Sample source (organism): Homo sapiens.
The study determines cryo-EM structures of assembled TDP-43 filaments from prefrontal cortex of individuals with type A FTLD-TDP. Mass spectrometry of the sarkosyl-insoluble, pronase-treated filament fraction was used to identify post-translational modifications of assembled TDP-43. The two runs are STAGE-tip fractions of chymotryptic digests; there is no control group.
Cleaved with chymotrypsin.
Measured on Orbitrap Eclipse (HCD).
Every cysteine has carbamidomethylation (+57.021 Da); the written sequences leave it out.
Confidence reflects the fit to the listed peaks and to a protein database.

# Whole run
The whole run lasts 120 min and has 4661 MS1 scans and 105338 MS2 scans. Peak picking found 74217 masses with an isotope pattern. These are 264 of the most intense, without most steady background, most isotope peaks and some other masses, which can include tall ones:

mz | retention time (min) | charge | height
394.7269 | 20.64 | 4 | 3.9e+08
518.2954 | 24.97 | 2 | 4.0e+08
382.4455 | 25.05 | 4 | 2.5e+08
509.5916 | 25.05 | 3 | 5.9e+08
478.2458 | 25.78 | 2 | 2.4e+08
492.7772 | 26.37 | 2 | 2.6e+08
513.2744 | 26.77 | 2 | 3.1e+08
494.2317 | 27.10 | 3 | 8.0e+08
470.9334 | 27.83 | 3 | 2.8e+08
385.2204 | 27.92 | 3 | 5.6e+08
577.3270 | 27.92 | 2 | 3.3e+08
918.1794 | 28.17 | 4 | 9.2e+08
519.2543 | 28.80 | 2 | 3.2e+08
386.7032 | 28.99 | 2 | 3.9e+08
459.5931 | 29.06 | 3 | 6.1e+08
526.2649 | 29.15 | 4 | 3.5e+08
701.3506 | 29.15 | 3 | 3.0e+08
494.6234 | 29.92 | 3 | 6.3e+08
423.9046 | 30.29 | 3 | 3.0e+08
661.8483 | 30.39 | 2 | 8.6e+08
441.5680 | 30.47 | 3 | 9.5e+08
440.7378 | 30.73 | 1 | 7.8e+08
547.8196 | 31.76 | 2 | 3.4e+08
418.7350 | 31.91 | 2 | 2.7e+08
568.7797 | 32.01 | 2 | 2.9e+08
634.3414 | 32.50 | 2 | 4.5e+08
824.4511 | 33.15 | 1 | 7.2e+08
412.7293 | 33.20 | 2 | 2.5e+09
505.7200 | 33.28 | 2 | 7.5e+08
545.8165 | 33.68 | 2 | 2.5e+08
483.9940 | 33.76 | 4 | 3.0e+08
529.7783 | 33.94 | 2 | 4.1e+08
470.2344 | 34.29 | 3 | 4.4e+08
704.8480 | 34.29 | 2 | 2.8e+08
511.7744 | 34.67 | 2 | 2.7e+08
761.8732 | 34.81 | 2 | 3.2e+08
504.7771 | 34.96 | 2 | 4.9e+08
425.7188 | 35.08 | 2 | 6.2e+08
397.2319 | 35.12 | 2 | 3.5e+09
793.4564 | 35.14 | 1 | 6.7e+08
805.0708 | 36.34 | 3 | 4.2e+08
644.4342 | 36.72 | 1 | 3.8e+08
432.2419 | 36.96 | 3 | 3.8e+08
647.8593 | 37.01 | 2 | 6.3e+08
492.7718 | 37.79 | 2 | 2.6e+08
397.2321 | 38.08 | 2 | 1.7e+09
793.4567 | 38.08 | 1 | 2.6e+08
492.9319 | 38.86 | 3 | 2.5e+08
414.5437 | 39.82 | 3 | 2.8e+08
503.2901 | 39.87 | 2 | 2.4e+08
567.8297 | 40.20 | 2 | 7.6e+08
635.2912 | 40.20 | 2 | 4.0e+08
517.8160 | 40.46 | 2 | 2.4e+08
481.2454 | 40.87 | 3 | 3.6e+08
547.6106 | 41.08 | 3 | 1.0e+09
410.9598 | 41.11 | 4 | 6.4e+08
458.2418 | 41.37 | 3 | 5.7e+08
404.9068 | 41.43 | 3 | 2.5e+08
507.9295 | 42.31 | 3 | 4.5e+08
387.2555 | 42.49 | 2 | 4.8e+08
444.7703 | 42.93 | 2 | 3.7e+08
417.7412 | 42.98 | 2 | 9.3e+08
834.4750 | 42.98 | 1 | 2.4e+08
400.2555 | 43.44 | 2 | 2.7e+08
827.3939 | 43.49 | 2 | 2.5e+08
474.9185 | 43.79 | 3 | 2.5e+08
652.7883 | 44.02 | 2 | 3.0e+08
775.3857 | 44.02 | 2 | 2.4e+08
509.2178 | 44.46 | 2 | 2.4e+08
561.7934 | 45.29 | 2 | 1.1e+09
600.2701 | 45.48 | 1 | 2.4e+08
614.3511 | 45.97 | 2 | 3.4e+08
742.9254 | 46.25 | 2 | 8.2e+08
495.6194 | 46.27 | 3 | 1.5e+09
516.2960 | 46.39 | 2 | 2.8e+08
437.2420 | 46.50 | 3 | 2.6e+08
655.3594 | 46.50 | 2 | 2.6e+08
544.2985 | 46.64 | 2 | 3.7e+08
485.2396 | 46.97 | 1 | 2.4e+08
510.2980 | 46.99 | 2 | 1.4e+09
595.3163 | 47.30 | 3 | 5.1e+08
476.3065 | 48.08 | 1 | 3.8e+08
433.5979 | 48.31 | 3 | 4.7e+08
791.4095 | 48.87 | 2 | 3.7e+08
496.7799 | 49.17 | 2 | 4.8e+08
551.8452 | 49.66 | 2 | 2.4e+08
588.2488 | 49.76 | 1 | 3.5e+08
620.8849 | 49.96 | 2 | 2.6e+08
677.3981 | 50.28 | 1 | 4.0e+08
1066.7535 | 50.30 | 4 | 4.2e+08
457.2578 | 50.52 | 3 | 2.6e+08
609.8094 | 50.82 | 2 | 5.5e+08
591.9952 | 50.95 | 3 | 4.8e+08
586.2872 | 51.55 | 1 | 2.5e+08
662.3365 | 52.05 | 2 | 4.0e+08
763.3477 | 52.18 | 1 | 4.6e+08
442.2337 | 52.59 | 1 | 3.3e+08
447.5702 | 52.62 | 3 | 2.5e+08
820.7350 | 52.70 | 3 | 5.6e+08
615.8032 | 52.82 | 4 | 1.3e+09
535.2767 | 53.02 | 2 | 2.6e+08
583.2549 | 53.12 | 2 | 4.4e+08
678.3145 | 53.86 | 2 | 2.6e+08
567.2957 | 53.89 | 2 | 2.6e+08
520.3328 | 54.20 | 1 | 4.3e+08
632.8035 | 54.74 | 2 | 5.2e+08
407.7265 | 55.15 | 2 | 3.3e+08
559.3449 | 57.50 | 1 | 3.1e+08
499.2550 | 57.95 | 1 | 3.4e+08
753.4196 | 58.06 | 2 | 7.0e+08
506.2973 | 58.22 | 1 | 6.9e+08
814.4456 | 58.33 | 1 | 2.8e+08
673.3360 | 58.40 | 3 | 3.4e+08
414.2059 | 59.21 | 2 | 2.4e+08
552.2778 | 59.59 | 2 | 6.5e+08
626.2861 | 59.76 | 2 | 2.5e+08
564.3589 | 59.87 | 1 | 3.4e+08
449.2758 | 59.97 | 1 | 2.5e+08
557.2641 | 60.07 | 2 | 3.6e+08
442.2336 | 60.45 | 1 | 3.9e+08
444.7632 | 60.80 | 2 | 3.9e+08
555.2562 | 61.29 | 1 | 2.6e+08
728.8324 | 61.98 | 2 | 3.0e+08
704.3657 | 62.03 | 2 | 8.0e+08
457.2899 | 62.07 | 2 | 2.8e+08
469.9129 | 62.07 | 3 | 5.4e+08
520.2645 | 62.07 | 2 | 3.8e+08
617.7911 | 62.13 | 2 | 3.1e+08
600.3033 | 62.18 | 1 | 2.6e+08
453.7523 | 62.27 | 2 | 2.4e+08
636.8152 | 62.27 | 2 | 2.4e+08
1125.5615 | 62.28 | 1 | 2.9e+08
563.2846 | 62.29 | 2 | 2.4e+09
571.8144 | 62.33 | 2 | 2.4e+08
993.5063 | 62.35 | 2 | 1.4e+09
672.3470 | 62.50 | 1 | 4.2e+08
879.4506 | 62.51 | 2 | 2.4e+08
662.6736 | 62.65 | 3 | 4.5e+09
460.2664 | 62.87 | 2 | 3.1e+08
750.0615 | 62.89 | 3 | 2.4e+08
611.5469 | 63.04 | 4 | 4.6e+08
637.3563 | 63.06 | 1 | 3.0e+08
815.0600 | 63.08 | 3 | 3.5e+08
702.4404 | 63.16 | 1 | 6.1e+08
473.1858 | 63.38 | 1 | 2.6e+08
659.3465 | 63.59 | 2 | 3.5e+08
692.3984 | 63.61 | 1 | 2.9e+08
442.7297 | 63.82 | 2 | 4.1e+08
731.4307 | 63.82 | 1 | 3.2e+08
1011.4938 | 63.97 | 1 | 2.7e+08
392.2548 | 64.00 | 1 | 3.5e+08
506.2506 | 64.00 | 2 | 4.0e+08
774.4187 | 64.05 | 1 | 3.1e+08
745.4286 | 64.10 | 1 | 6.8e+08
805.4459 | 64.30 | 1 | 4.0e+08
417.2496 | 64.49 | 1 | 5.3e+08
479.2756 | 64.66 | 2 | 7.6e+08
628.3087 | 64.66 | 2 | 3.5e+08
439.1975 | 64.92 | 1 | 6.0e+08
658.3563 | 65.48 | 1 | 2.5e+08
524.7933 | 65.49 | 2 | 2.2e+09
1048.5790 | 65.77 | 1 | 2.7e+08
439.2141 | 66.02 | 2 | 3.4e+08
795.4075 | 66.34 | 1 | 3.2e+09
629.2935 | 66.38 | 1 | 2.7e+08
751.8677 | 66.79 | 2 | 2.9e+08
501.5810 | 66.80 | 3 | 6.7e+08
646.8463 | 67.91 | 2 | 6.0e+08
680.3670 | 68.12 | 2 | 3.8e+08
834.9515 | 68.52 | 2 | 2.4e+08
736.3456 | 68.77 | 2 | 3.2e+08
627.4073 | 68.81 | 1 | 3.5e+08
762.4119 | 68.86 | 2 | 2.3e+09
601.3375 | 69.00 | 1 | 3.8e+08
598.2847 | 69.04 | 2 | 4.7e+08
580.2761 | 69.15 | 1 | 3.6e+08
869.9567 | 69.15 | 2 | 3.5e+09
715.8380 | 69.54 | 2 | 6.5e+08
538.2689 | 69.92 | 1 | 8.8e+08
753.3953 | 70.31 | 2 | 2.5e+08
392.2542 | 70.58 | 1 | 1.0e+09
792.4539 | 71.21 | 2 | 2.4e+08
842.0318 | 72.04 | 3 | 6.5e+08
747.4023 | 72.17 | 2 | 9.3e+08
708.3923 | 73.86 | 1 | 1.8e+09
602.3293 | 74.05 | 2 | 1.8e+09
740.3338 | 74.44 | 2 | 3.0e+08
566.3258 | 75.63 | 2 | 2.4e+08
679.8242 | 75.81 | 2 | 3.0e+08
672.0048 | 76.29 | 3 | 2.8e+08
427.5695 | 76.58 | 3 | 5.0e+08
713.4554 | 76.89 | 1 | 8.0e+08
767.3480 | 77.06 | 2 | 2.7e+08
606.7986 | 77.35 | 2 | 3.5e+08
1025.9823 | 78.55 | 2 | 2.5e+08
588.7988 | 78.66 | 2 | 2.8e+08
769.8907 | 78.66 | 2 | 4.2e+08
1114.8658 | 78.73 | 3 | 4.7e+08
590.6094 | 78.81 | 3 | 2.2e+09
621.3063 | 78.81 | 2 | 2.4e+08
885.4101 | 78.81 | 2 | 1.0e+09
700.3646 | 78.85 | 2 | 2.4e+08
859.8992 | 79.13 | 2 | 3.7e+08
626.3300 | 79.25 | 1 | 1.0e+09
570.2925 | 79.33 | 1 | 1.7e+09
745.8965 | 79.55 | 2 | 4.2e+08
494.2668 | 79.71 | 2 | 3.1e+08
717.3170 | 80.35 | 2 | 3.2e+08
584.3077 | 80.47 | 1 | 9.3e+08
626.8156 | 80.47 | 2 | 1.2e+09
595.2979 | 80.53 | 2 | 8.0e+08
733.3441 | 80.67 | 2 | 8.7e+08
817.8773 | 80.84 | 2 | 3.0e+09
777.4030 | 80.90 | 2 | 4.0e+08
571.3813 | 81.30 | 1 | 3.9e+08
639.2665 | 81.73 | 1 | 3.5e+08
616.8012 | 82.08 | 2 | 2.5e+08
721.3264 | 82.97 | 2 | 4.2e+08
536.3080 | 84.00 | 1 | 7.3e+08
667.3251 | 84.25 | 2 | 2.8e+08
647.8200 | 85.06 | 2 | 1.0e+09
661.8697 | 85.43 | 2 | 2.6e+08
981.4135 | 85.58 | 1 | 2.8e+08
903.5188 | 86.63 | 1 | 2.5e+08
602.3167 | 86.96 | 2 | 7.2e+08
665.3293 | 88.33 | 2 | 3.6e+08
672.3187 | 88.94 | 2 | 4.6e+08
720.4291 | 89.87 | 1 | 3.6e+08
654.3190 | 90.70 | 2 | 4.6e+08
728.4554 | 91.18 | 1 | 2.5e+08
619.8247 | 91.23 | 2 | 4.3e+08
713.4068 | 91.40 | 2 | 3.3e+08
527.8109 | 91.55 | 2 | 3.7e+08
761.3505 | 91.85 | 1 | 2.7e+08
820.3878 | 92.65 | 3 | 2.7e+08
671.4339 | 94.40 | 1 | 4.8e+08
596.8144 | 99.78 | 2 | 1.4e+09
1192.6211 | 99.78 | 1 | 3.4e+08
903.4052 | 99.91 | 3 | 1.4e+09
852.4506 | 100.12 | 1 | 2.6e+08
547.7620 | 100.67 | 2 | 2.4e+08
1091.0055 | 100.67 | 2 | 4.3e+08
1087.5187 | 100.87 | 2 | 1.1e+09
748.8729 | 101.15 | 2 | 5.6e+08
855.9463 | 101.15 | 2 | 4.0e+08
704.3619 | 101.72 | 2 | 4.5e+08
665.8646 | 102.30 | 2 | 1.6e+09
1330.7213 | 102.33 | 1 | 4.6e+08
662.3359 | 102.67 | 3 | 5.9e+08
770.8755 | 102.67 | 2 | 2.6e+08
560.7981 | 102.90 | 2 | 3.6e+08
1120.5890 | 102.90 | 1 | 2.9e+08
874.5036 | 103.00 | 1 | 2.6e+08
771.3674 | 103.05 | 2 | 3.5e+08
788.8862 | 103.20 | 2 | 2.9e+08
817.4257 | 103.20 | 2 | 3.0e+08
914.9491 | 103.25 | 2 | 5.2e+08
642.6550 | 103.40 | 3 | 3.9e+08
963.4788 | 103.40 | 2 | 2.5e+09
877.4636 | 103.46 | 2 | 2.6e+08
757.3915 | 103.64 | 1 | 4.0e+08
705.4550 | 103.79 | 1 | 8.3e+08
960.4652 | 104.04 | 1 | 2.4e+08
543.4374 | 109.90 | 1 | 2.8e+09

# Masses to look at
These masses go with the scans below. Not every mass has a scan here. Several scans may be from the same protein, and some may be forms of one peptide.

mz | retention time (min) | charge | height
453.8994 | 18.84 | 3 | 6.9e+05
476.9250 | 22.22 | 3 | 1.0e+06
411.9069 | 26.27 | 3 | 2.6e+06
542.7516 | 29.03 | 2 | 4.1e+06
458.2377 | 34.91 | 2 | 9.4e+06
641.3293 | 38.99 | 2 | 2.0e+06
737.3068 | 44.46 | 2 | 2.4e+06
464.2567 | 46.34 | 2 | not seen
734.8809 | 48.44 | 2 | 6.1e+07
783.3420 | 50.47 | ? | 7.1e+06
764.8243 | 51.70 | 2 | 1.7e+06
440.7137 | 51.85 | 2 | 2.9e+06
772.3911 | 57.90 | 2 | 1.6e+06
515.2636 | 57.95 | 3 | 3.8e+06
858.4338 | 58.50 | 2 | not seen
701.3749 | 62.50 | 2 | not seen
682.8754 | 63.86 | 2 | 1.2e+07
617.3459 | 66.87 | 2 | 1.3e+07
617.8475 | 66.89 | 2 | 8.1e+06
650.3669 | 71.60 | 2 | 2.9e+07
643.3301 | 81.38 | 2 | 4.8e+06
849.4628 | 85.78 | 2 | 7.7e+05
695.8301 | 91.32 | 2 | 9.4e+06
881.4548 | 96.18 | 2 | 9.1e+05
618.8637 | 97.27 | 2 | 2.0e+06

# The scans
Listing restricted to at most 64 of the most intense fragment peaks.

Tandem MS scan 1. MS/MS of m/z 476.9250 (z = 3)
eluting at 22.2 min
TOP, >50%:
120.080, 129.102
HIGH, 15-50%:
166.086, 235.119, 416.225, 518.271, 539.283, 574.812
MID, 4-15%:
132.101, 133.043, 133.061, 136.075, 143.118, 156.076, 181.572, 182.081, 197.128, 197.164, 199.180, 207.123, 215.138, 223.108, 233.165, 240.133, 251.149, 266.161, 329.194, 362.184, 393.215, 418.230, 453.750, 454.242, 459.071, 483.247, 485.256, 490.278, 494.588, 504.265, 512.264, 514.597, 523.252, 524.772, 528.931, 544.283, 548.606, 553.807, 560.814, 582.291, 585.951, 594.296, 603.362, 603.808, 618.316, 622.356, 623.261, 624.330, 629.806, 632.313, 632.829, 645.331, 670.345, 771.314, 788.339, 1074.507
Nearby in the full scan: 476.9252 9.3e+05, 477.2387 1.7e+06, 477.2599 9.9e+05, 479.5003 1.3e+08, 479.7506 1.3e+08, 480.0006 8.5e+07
Peaks accounted for: 166.09 [y1 +F]; 223.11 [y2 +G]; 788.34 [y7]; 1074.51 [y10 +ASK]; 594.30 [y11++ +I]; 771.31 [y7-NH3]; 120.08 [imm(F)]
Putative peptide: KLIASKANDHQGF
Confidence: strong

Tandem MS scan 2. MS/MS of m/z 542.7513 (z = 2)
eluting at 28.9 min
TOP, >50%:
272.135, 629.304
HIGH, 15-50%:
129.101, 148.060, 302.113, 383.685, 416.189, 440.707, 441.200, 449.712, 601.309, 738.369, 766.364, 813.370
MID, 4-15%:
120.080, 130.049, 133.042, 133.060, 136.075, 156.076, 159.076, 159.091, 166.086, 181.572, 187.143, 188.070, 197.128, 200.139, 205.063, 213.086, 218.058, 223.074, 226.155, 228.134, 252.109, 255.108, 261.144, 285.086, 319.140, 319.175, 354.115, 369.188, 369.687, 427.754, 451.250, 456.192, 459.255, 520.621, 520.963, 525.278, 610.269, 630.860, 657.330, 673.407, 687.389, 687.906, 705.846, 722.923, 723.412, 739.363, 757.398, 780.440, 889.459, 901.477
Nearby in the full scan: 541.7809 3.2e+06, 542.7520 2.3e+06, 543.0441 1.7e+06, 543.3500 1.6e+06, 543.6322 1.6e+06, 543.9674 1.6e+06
Peaks accounted for: 319.14 [y2 +NW]; 813.37 [y6]; 272.14 [b2 +RD]; 369.19 [b3 +P]; 629.30 [b5 +PY]; 766.36 [b6 +H]; 383.69 [b6++]; 440.71 [b7++ +N]; 302.11 [y2-NH3]; 255.11 [b2-NH3]; 601.31 [a5]; 738.37 [a6]; 136.08 [imm(Y)]; 159.09 [imm(W)]
Putative peptide: RDPPYHNW
Confidence: very strong

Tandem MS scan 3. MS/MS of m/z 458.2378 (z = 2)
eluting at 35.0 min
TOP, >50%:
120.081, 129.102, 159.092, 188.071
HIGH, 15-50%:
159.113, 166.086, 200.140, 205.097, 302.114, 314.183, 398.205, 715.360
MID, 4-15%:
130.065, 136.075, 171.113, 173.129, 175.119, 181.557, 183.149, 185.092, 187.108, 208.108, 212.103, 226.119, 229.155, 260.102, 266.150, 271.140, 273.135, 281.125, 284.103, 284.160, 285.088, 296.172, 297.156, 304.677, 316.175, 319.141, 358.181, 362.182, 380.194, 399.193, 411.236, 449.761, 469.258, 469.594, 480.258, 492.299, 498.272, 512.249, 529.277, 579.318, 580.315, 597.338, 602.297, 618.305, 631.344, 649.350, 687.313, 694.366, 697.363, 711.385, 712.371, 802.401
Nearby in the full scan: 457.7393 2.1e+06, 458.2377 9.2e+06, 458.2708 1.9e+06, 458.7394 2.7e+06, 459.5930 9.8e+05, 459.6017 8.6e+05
Peaks accounted for: 205.10 [y1 +W]; 319.14 [y2 +N]; 602.30 [y5 +PSV]; 200.14 [b2 +AK]; 314.18 [b3 +N]; 411.24 [b4 +P]; 498.27 [b5 +S]; 597.34 [b6 +V]; 711.39 [b7 +N]; 302.11 [y2-NH3]; 296.17 [b3-H2O]; 297.16 [b3-NH3]; 480.26 [b5-H2O]; 579.32 [b6-H2O]; 580.32 [b6-NH3]; 694.37 [b7-NH3]; 266.15 [PSV-H2O internal]; 284.16 [PSV internal]; 398.21 [NPSV internal]; 159.09 [imm(W)]
Putative peptide: AKNPSVNW
Confidence: very strong

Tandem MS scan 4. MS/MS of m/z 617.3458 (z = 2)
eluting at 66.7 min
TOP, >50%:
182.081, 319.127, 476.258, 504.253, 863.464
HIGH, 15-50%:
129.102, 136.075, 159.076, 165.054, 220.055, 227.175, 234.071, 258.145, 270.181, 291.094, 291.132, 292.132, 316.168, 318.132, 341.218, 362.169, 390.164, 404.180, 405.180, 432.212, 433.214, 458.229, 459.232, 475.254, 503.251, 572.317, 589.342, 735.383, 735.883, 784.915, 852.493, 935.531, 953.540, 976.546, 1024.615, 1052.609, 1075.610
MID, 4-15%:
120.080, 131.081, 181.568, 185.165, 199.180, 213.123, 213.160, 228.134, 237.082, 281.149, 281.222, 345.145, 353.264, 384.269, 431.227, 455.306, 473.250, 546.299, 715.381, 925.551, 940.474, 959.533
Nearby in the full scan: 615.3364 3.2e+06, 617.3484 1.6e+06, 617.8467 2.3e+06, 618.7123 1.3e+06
Peaks accounted for: 182.08 [y1 +Y]; 281.15 [y2 +V]; 863.46 [y7]; 976.55 [y8 +L]; 1075.61 [y9 +V]; 159.08 [b2 +SA]; 258.15 [b3 +V]; 852.49 [b8]; 953.54 [b9 +T]; 1052.61 [b10 +V]; 935.53 [b9-H2O]; 131.08 [a2]; 925.55 [a9]; 1024.62 [a10]; 136.08 [imm(Y)]
Putative peptide: SAVLPRVETVY
Confidence: very strong

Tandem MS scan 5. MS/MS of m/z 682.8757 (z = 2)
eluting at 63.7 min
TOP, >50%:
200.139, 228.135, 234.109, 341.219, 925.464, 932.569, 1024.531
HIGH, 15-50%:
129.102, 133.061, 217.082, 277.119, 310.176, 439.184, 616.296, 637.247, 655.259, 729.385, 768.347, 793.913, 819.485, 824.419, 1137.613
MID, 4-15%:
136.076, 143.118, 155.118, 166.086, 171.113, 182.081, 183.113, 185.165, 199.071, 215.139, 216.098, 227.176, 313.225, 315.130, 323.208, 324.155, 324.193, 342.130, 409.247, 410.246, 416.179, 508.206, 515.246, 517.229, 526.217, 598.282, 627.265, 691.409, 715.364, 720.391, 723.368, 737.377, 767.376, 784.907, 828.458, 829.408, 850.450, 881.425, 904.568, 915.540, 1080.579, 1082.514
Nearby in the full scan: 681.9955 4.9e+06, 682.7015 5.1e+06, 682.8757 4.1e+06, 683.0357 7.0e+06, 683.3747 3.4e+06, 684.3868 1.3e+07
Peaks accounted for: 182.08 [y1 +Y]; 310.18 [y2 +K]; 409.25 [y3 +V]; 723.37 [y6 +GQE]; 824.42 [y7 +T]; 925.46 [y8 +T]; 1024.53 [y9 +V]; 1137.61 [y10 +L]; 228.14 [b2 +NL]; 341.22 [b3 +L]; 323.21 [b3-H2O]; 324.19 [b3-NH3]; 200.14 [a2]; 313.23 [a3]; 315.13 [GQE internal]; 416.18 [TGQE internal]; 136.08 [imm(Y)]
Putative peptide: NLLVTTGQEVKY
Confidence: very strong

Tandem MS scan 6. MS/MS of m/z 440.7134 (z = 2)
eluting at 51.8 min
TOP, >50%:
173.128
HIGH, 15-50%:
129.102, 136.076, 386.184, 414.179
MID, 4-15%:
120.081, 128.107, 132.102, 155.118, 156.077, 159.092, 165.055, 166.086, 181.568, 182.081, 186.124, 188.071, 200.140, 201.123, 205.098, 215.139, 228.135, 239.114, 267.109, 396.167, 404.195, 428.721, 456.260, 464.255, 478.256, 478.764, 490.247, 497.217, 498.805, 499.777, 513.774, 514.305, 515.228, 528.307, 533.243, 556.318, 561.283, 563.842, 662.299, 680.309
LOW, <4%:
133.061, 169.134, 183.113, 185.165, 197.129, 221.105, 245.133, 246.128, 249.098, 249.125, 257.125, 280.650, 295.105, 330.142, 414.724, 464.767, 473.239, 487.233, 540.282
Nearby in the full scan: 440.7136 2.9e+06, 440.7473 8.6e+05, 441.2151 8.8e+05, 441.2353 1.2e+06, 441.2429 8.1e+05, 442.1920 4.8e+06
Peaks accounted for: 166.09 [y1 +F]; 404.20 [y3 +HT]; 533.24 [y4 +E]; 680.31 [y5 +F]; 201.12 [b2 +TV]; 249.13 [y2-H2O]; 386.18 [y3-H2O]; 515.23 [y4-H2O]; 662.30 [y5-H2O]; 183.11 [b2-H2O]; 173.13 [a2]; 396.17 [FEH-H2O internal]; 414.18 [FEH internal]; 120.08 [imm(F)]
Putative peptide: TVFEHTF
Confidence: moderate

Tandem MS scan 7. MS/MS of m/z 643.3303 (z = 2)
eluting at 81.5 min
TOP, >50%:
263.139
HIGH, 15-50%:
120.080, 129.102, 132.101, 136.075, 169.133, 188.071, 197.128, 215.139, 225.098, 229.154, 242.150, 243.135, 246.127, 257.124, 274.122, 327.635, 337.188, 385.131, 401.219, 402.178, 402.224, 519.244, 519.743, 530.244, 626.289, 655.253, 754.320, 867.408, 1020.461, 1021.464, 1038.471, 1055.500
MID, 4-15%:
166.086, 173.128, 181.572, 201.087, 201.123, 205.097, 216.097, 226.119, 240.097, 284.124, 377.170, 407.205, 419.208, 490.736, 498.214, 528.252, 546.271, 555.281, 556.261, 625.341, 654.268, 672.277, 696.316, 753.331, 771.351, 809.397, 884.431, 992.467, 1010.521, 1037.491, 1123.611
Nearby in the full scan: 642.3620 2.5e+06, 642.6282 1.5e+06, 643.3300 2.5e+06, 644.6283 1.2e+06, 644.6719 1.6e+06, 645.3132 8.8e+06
Peaks accounted for: 132.10 [y1 +L]; 216.10 [b2 +QS]; 672.28 [b6]; 771.35 [b7 +V]; 884.43 [b8 +I]; 1055.50 [b10 +NG]; 528.25 [b10++]; 654.27 [b6-H2O]; 655.25 [b6-NH3]; 327.64 [b6-H2O++]; 753.33 [b7-H2O]; 754.32 [b7-NH3]; 377.17 [b7-H2O++]; 867.41 [b8-NH3]; 490.74 [b9-H2O++]; 1037.49 [b10-H2O]; 1038.47 [b10-NH3]; 519.24 [b10-H2O++]; 519.74 [b10-NH3++]; 120.08 [imm(F)]
Putative peptide: QSGDFHVINGVL
Confidence: strong

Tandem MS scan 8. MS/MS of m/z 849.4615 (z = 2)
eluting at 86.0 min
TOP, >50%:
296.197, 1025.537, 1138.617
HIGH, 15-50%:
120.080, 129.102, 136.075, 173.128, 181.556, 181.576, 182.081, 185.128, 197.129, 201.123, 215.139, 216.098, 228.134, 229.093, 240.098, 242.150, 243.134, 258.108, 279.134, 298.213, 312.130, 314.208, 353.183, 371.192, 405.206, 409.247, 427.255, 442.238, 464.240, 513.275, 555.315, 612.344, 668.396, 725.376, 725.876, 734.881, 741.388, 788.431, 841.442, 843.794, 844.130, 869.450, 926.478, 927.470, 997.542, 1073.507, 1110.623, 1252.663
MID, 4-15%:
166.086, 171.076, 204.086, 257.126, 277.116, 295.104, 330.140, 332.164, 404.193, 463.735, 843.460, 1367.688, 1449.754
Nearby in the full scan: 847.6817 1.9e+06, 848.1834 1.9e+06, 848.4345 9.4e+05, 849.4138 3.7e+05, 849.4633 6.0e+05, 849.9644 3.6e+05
Peaks accounted for: 442.24 [b4]; 513.28 [b5 +A]; 612.34 [b6 +V]; 741.39 [b7 +E]; 869.45 [b8 +Q]; 926.48 [b9 +G]; 463.74 [b9++]; 1025.54 [b10 +V]; 1138.62 [b11 +I]; 1252.66 [b12 +N]; 314.21 [y3-H2O]; 1449.75 [b14-H2O]; 725.38 [b14-H2O++]; 725.88 [b14-NH3++]; 997.54 [a10]; 1110.62 [a11]; 312.13 [NNT-H2O internal]; 330.14 [NNT internal]
Putative peptide: RLGDAVEQGVINNTVL
Confidence: very strong

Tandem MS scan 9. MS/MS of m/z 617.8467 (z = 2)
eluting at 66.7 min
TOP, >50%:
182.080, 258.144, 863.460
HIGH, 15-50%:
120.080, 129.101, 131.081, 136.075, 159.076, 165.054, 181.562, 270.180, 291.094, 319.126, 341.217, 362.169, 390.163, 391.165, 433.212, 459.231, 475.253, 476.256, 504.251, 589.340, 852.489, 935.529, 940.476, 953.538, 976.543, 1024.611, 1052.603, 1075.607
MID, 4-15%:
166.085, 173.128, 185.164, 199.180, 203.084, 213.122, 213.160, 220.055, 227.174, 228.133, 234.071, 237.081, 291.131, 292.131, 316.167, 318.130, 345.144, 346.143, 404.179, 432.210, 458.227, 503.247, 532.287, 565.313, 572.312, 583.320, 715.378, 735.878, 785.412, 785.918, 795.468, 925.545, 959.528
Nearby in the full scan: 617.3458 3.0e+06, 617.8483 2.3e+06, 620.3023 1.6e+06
Peaks accounted for: 182.08 [y1 +Y]; 863.46 [y7]; 976.54 [y8 +L]; 1075.61 [y9 +V]; 159.08 [b2 +SA]; 258.14 [b3 +V]; 852.49 [b8]; 953.54 [b9 +T]; 1052.60 [b10 +V]; 565.31 [y10-NH3++]; 935.53 [b9-H2O]; 131.08 [a2]; 925.55 [a9]; 1024.61 [a10]; 583.32 [PRVET internal]; 136.08 [imm(Y)]
Putative peptide: SAVLPRVETVY with an M+1 precursor
Confidence: very strong

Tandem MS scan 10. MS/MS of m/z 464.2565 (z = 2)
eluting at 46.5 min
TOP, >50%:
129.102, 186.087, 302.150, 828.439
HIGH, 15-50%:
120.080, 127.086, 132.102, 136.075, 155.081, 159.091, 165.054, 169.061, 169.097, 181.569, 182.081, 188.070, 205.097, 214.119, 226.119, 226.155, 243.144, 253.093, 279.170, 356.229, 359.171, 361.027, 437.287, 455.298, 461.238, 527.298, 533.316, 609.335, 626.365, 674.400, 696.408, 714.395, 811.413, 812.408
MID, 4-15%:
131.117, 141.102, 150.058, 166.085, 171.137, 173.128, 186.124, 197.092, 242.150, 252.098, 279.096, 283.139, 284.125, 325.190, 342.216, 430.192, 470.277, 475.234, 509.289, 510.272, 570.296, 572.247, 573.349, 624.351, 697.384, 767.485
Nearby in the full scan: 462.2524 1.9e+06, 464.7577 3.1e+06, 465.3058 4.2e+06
Peaks accounted for: 205.10 [y1 +W]; 302.15 [y2 +P]; 359.17 [y3 +G]; 714.40 [y6 +KIN]; 828.44 [y7 +N]; 214.12 [b2 +VN]; 342.22 [b3 +K]; 455.30 [b4 +I]; 626.37 [b6 +NG]; 811.41 [y7-NH3]; 197.09 [b2-NH3]; 325.19 [b3-NH3]; 437.29 [b4-H2O]; 609.34 [b6-NH3]; 186.12 [a2]; 356.23 [NKI internal]; 159.09 [imm(W)]
Putative peptide: VNKINGPW
Confidence: very strong

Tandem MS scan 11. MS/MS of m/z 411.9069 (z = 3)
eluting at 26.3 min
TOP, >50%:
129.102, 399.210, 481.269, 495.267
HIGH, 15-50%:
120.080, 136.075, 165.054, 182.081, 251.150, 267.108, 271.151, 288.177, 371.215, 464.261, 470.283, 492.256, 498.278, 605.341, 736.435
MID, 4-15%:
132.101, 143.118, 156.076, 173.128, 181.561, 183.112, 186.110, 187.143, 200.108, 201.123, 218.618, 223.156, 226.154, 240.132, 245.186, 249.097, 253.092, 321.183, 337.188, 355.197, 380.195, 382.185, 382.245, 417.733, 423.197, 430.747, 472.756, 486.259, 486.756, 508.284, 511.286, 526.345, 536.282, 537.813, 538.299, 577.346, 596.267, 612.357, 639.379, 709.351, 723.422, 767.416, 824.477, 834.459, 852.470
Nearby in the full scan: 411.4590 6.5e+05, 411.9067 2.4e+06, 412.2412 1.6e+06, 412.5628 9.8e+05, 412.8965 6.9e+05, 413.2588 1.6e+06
Peaks accounted for: 132.10 [y1 +L]; 245.19 [y2 +L]; 382.25 [y3 +H]; 511.29 [y4 +E]; 639.38 [y5 +K]; 736.44 [y6 +P]; 271.15 [b2 +RN]; 399.21 [b3 +Q]; 200.11 [b3++]; 498.28 [b4 +V]; 723.42 [b6 +PK]; 852.47 [b7 +E]; 495.27 [b8++ +H]; 382.19 [b3-NH3]; 834.46 [b7-H2O]; 417.73 [b7-H2O++]; 486.26 [b8-H2O++]; 486.76 [b8-NH3++]; 371.22 [a3]; 470.28 [a4]; 824.48 [a7]; 337.19 [PKE-H2O internal]; 355.20 [PKE internal]; 380.20 [EHL internal]; 492.26 [PKEH internal]; 508.28 [KEHL internal]; 605.34 [PKEHL internal]
Putative peptide: RNQVPKEHLL
Confidence: very strong

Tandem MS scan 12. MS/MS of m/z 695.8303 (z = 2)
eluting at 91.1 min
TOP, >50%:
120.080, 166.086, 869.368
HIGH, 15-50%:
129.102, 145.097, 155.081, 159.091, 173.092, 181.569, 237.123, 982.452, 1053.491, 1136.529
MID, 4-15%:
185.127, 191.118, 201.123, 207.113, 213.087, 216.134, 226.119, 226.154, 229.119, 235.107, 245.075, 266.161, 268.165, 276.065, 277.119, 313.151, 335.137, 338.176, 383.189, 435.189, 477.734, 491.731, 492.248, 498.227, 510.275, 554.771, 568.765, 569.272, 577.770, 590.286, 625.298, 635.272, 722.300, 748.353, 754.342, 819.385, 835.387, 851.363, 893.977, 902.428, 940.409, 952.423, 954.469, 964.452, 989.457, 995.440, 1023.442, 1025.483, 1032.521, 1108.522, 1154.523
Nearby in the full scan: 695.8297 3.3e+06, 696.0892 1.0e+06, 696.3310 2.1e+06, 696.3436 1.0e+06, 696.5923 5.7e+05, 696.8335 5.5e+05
Peaks accounted for: 166.09 [y1 +F]; 237.12 [y2 +A]; 338.18 [y3 +T]; 235.11 [b2 +FS]; 510.28 [b4 +KF]; 625.30 [b5 +D]; 754.34 [b6 +E]; 869.37 [b7 +D]; 435.19 [b7++]; 982.45 [b8 +L]; 491.73 [b8++]; 1053.49 [b9 +A]; 1154.52 [b10 +T]; 577.77 [b10++]; 748.35 [y7-H2O]; 851.36 [b7-H2O]; 964.45 [b8-H2O]; 1136.53 [b10-H2O]; 568.77 [b10-H2O++]; 207.11 [a2]; 145.10 [AT-CO internal]; 155.08 [AT-H2O internal]; 173.09 [AT internal]; 185.13 [LA internal]; 201.12 [DL-CO internal]; 216.13 [SK internal]; 229.12 [DL internal]; 245.08 [DE internal]; 120.08 [imm(F)]; 569.27 [b10-H2O++ M+1]
Putative peptide: FSKFDEDLATAF
Confidence: very strong

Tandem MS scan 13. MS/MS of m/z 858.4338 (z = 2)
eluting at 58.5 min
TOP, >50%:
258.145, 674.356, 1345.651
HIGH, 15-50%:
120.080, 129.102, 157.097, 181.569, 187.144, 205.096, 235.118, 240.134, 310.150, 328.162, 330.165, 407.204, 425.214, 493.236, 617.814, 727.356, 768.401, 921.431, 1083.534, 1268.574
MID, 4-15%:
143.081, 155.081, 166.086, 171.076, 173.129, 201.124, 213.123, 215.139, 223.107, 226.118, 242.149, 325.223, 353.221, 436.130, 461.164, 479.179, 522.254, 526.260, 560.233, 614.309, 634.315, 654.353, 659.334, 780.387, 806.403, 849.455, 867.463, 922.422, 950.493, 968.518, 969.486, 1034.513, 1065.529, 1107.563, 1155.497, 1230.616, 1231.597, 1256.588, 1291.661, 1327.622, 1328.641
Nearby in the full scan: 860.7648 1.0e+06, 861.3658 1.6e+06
Peaks accounted for: 328.16 [y3 +HTA]; 425.21 [y4 +P]; 526.26 [y5 +T]; 654.35 [y6 +K]; 768.40 [y7 +N]; 867.46 [y8 +V]; 968.52 [y9 +T]; 1083.53 [y10 +D]; 1230.62 [y11 +F]; 1345.65 [y12 +D]; 780.39 [y14++ +TI]; 157.10 [b2 +GV]; 258.15 [b3 +T]; 1291.66 [b12]; 310.15 [y3-H2O]; 407.20 [y4-H2O]; 849.46 [y8-H2O]; 950.49 [y9-H2O]; 1065.53 [y10-H2O]; 1327.62 [y12-H2O]; 240.13 [b3-H2O]; 353.22 [b4-H2O]; 129.10 [a2]; 173.13 [VT-CO internal]; 187.14 [TI-CO internal]; 201.12 [VT internal]; 215.14 [TI internal]; 235.12 [PH internal]; 330.17 [TID internal]; 479.18 [DFDT internal]; 120.08 [imm(F)]
Putative peptide: GVTIDFDTVNKTPHTA
Confidence: very strong

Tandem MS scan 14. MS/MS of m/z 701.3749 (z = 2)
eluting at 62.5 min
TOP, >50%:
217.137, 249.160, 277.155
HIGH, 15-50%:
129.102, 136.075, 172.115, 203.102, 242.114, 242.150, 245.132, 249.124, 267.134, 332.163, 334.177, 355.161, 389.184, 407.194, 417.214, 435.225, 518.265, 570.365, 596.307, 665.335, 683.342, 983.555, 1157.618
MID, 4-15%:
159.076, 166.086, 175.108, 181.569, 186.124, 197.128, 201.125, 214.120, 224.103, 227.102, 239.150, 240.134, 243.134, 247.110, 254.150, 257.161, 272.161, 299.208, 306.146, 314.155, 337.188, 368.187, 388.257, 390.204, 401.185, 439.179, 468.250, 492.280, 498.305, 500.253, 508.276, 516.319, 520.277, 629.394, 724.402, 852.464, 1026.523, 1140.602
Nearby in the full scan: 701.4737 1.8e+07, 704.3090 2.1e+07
Peaks accounted for: 388.26 [y3 +KQL]; 516.32 [y4 +Q]; 629.39 [y5 +I]; 983.56 [y8 +PEQ]; 492.28 [y8++]; 1157.62 [y10 +SS]; 245.13 [b2 +ML]; 332.16 [b3 +S]; 242.15 [y2-H2O]; 243.13 [y2-NH3]; 498.31 [y4-H2O]; 1140.60 [y10-NH3]; 314.16 [b3-H2O]; 401.19 [b4-H2O]; 217.14 [a2]; 355.16 [PEQ internal]; 468.25 [PEQI internal]; 596.31 [PEQIQ internal]; 724.40 [PEQIQK internal]
Putative peptide: MLSSPEQIQKQL
Confidence: very strong

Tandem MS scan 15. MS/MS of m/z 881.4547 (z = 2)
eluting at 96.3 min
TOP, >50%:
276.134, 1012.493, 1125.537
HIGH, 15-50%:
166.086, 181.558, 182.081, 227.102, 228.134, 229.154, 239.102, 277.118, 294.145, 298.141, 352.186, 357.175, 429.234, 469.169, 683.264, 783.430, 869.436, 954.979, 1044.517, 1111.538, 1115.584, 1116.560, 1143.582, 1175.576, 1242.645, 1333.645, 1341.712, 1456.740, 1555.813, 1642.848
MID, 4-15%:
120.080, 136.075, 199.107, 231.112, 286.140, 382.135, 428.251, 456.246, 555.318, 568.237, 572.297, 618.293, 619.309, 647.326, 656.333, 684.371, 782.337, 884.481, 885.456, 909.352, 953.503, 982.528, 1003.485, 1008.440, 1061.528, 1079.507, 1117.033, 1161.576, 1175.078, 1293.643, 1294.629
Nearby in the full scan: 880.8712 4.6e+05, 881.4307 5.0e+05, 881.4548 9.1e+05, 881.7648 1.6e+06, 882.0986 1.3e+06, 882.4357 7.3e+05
Peaks accounted for: 182.08 [y1 +Y]; 239.10 [y2 +G]; 352.19 [y3 +L]; 286.14 [b3 +LGD]; 357.18 [b4 +A]; 456.25 [b5 +V]; 869.44 [b9]; 982.53 [b10 +I]; 1293.64 [b13-H2O]; 1294.63 [b13-NH3]; 428.25 [a5]; 136.08 [imm(Y)]
Putative peptide: LGDAVEQGVINNTVLGY
Confidence: strong

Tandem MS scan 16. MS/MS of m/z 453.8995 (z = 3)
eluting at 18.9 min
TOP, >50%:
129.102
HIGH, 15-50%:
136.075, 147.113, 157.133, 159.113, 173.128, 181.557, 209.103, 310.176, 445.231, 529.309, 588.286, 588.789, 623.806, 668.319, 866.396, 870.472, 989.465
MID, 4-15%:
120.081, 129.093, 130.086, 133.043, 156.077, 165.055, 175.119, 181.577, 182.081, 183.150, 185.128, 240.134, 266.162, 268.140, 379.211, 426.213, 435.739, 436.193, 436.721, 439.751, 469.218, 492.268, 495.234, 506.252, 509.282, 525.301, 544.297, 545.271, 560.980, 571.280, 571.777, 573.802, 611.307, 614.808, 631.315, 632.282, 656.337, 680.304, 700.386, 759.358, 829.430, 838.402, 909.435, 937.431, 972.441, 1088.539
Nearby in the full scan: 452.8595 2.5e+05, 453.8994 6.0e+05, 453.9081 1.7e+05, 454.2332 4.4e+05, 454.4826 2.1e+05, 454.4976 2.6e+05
Peaks accounted for: 147.11 [y1 +K]; 310.18 [y2 +Y]; 700.39 [y5 +RPH]; 829.43 [y6 +E]; 989.47 [y7 +C]; 495.23 [y7++]; 1088.54 [y8 +V]; 588.29 [y9++ +S]; 623.81 [y10++ +A]; 185.13 [b2 +LA]; 129.10 [y1-H2O]; 130.09 [y1-NH3]; 972.44 [y7-NH3]; 614.81 [y10-H2O++]; 157.13 [a2]; 133.04 [imm(C(cam))]; 136.08 [imm(Y)]; 588.79 [y9++ M+1]
Putative peptide: LASVCERPHYK
Confidence: very strong

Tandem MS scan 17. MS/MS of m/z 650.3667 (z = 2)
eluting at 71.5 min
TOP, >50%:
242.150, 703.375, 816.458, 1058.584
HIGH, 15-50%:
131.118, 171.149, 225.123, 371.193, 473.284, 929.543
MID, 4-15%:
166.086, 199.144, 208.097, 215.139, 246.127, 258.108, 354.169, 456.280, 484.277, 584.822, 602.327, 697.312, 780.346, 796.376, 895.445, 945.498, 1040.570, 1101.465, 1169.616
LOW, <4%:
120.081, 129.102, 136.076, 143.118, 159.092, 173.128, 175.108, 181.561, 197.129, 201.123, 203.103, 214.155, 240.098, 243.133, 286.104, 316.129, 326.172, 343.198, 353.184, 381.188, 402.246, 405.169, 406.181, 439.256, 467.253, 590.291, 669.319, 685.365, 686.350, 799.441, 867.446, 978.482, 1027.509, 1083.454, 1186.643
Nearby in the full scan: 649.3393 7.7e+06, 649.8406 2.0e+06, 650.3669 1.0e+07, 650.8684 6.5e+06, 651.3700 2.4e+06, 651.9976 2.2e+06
Peaks accounted for: 402.25 [y3 +RNL]; 473.28 [y4 +A]; 602.33 [y5 +E]; 703.38 [y6 +T]; 816.46 [y7 +I]; 929.54 [y8 +I]; 1058.58 [y9 +E]; 1186.64 [y10 +Q]; 242.15 [b2 +LQ]; 371.19 [b3 +E]; 484.28 [b4 +I]; 584.82 [b10++]; 685.37 [y6-H2O]; 686.35 [y6-NH3]; 1040.57 [y9-H2O]; 1169.62 [y10-NH3]; 225.12 [b2-NH3]; 353.18 [b3-H2O]; 354.17 [b3-NH3]; 467.25 [b4-NH3]; 214.16 [a2]; 343.20 [a3]; 456.28 [a4]; 197.13 [IT-H2O internal]; 215.14 [IT internal]; 240.10 [QE-H2O internal]; 243.13 [EI internal]; 258.11 [QE internal]
Putative peptide: LQEIITEARNL
Confidence: very strong

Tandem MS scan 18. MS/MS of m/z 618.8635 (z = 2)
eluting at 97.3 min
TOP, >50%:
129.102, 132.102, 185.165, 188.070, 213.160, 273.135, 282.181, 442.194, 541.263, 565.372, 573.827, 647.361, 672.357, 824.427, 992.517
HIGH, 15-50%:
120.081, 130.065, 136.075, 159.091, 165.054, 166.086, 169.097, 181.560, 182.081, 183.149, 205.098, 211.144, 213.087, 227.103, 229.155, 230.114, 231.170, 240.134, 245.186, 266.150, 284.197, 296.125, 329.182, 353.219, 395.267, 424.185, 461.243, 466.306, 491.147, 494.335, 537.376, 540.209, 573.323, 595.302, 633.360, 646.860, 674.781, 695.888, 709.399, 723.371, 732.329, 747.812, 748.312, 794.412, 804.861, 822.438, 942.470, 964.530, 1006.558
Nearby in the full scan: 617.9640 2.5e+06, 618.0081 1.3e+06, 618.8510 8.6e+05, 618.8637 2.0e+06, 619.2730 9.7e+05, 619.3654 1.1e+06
Peaks accounted for: 132.10 [y1 +L]; 231.17 [y2 +V]; 672.36 [y6]; 213.16 [b2 +LV]; 284.20 [b3 +A]; 494.34 [b5 +PL]; 565.37 [b6 +A]; 1006.56 [b10]; 185.17 [a2]; 537.38 [a6]; 282.18 [APL internal]; 329.18 [TQV internal]; 353.22 [APLA internal]; 442.19 [PDTQ internal]; 541.26 [PDTQV internal]
Putative peptide: LVAPLAPDTQVL
Confidence: very strong

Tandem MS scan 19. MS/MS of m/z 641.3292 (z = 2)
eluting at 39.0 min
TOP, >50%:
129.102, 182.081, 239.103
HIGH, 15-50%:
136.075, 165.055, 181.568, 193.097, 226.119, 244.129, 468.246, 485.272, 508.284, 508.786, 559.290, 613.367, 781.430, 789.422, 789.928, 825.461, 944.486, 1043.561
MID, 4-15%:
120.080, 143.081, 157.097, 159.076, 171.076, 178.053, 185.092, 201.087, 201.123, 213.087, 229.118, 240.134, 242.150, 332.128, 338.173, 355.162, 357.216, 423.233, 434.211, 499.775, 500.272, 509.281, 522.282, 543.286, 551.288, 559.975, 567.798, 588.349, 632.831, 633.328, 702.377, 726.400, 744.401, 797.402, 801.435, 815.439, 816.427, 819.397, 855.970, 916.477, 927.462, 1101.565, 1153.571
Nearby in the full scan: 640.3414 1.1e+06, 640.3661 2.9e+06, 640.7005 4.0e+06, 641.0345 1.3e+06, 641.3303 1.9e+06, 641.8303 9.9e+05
Peaks accounted for: 182.08 [y1 +Y]; 239.10 [y2 +G]; 338.17 [y3 +V]; 797.40 [y7]; 1153.57 [y10 +DLQ]; 244.13 [b2 +KD]; 357.22 [b3 +L]; 485.27 [b4 +Q]; 613.37 [b5 +K]; 744.40 [b6 +M]; 815.44 [b7 +A]; 944.49 [b8 +E]; 1043.56 [b9 +V]; 522.28 [b9++]; 226.12 [b2-H2O]; 468.25 [b4-NH3]; 726.40 [b6-H2O]; 927.46 [b8-NH3]; 332.13 [MAE internal]; 136.08 [imm(Y)]
Putative peptide: KDLQKMAEVGY
Confidence: very strong

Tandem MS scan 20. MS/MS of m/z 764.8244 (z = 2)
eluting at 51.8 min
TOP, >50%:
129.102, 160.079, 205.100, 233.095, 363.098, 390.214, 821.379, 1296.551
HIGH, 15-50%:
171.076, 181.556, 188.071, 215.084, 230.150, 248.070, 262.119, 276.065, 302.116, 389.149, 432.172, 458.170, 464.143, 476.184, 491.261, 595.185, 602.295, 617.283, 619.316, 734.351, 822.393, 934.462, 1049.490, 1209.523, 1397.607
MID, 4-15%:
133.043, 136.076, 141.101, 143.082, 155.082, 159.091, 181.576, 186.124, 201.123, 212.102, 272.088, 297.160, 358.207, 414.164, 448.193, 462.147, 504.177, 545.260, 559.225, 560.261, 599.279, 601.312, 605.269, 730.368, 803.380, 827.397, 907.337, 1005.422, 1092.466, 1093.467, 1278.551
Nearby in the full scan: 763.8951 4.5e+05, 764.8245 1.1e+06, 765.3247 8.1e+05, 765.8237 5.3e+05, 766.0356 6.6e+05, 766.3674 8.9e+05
Peaks accounted for: 205.10 [y1 +W]; 262.12 [y2 +G]; 390.21 [y3 +K]; 491.26 [y4 +T]; 619.32 [y5 +Q]; 734.35 [y6 +D]; 821.38 [y7 +S]; 934.46 [y8 +L]; 1049.49 [y9 +D]; 1209.52 [y10 +C]; 605.27 [y10++]; 1296.55 [y11 +S]; 1397.61 [y12 +T]; 233.10 [b2 +MT]; 595.19 [b5 +SCD]; 601.31 [y5-H2O]; 602.30 [y5-NH3]; 1278.55 [y11-H2O]; 215.08 [b2-H2O]; 302.12 [b3-H2O]; 462.15 [b4-H2O]; 186.12 [KG internal]; 201.12 [LS internal]; 230.15 [TK internal]; 248.07 [SC internal]; 276.07 [CD internal]; 358.21 [QTK internal]; 363.10 [SCD internal]; 389.15 [CDL internal]; 432.17 [SDQT internal]; 464.14 [TSCD internal]; 476.18 [SCDL internal]; 133.04 [imm(C(cam))]; 159.09 [imm(W)]
Putative peptide: MTSCDLSDQTKGW
Confidence: very strong

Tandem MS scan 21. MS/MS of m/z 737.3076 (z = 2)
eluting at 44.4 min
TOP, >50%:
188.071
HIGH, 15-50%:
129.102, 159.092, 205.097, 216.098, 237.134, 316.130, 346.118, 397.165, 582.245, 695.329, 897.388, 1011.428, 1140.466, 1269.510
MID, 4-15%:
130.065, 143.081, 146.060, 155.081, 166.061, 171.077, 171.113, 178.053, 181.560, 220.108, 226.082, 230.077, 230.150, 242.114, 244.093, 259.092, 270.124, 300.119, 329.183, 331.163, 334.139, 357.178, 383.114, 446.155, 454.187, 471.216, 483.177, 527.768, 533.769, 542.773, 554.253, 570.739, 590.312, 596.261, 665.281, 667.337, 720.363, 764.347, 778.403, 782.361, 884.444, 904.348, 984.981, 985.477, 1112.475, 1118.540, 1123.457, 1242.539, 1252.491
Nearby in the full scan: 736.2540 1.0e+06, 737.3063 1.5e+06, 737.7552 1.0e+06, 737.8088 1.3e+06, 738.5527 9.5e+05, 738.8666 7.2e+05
Peaks accounted for: 205.10 [y1 +W]; 334.14 [y2 +E]; 237.13 [b2 +VH]; 397.17 [b3 +C]; 454.19 [b4 +G]; 582.25 [b5 +Q]; 695.33 [b6 +L]; 782.36 [b7 +S]; 897.39 [b8 +D]; 1011.43 [b9 +N]; 1140.47 [b10 +E]; 570.74 [b10++]; 1269.51 [b11 +E]; 316.13 [y2-H2O]; 764.35 [b7-H2O]; 1252.49 [b11-NH3]; 554.25 [a5]; 667.34 [a6]; 1112.48 [a10]; 216.10 [NE-CO internal]; 226.08 [NE-H2O internal]; 230.08 [DN internal]; 244.09 [NE internal]; 259.09 [EE internal]; 329.18 [QLS internal]; 346.12 [CGQ internal]; 446.16 [SDNE internal]; 483.18 [HCGQ internal]; 159.09 [imm(W)]
Putative peptide: VHCGQLSDNEEW
Confidence: very strong

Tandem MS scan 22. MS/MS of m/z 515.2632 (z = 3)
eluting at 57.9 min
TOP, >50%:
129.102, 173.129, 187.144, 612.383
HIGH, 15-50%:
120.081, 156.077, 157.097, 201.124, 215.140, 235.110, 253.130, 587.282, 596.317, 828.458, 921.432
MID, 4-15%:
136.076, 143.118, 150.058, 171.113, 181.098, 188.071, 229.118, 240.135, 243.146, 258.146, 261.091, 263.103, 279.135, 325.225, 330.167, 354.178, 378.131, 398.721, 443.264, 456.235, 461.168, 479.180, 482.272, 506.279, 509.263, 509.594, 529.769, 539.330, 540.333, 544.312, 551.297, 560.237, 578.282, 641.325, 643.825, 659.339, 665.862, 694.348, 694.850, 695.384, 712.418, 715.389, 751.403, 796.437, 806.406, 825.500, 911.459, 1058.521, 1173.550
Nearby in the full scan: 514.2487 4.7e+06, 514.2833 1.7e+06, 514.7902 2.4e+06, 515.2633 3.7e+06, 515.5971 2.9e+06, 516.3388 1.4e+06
Relative to scan 13, the neutral mass is about 172.09 Da lighter. The peaks in common include scan 13's b2 and b3. Moved by the same mass: scan 13's y3 to 156.08 (y1 here), y4 to 253.13 (y2 here), y5 to 354.18 (y3 here), y6 to 482.27 (y4 here), y7 to 596.32 (y5 here).
Peaks accounted for: 156.08 [y1 +H]; 253.13 [y2 +P]; 354.18 [y3 +T]; 482.27 [y4 +K]; 596.32 [y5 +N]; 695.38 [y6 +V]; 796.44 [y7 +T]; 398.72 [y7++]; 911.46 [y8 +D]; 456.24 [y8++]; 1058.52 [y9 +F]; 529.77 [y9++]; 1173.55 [y10 +D]; 587.28 [y10++]; 643.83 [y11++ +I]; 694.35 [y12++ +T]; 157.10 [b2 +GV]; 258.15 [b3 +T]; 578.28 [y10-H2O++]; 240.14 [b3-H2O]; 129.10 [a2]; 509.26 [parent-H2O+++]; 509.59 [parent-NH3+++]; 330.17 [TID internal]; 378.13 [DFD internal]; 443.26 [TVNK internal]; 479.18 [DFDT internal]; 120.08 [imm(F)]; 694.85 [y12++ M+1]
Putative peptide: GVTIDFDTVNKTPH
Confidence: very strong

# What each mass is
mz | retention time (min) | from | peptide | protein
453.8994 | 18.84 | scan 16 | LASVCERPHYK | CSE1L
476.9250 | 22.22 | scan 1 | KLIASKANDHQGF | CSE1L
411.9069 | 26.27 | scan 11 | RNQVPKEHLL | CSE1L
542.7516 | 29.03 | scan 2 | RDPPYHNW | PDE2A
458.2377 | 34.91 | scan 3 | AKNPSVNW | CSE1L
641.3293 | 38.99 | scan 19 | KDLQKMAEVGY | PDE2A
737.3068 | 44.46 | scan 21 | VHCGQLSDNEEW | PDE2A
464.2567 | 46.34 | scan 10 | VNKINGPW | PDE2A
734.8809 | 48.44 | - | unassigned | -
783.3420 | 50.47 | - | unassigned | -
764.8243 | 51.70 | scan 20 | MTSCDLSDQTKGW | PDE2A
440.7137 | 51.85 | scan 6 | TVFEHTF (uncertain) | GARS1, if the peptide is right
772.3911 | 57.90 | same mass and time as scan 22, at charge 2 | GVTIDFDTVNKTPH | GARS1
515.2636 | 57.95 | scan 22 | GVTIDFDTVNKTPH | GARS1
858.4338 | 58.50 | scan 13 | GVTIDFDTVNKTPHTA | GARS1
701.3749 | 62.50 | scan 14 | MLSSPEQIQKQL | CSE1L
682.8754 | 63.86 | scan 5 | NLLVTTGQEVKY | CSE1L
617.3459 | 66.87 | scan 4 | SAVLPRVETVY | PDE2A
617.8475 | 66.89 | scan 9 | SAVLPRVETVY with an M+1 precursor | PDE2A
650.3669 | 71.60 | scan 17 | LQEIITEARNL | PDE2A
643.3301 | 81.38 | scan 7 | QSGDFHVINGVL | CSE1L
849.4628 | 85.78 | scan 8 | RLGDAVEQGVINNTVL | GARS1
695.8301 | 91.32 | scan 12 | FSKFDEDLATAF | PDE2A
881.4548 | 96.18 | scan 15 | LGDAVEQGVINNTVLGY | GARS1
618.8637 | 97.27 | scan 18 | LVAPLAPDTQVL | PDE2A

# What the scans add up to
- Scans 1, 3, 5, 7, 11, 14 and 16: 7 peptides of Exportin-2 (CSE1L, P55060). These scans cover residues 100-111, 139-150, 299-310, 321-331, 417-424, 492-501 and 736-748 of its 971 residues.
- Scans 2, 4, 9, 10, 12, 17, 18, 19, 20 and 21: 9 peptides of cGMP-dependent 3',5'-cyclic phosphodiesterase (PDE2A, O00408). These scans cover residues 72-82, 135-146, 164-175, 414-424, 521-540, 651-658, 778-788 and 804-816 of its 941 residues.
- Scans 8, 13, 15 and 22: 4 peptides of Glycine--tRNA ligase (GARS1, P41250). These scans cover residues 391-408 and 669-684 of its 739 residues. Scan 6 may belong here too.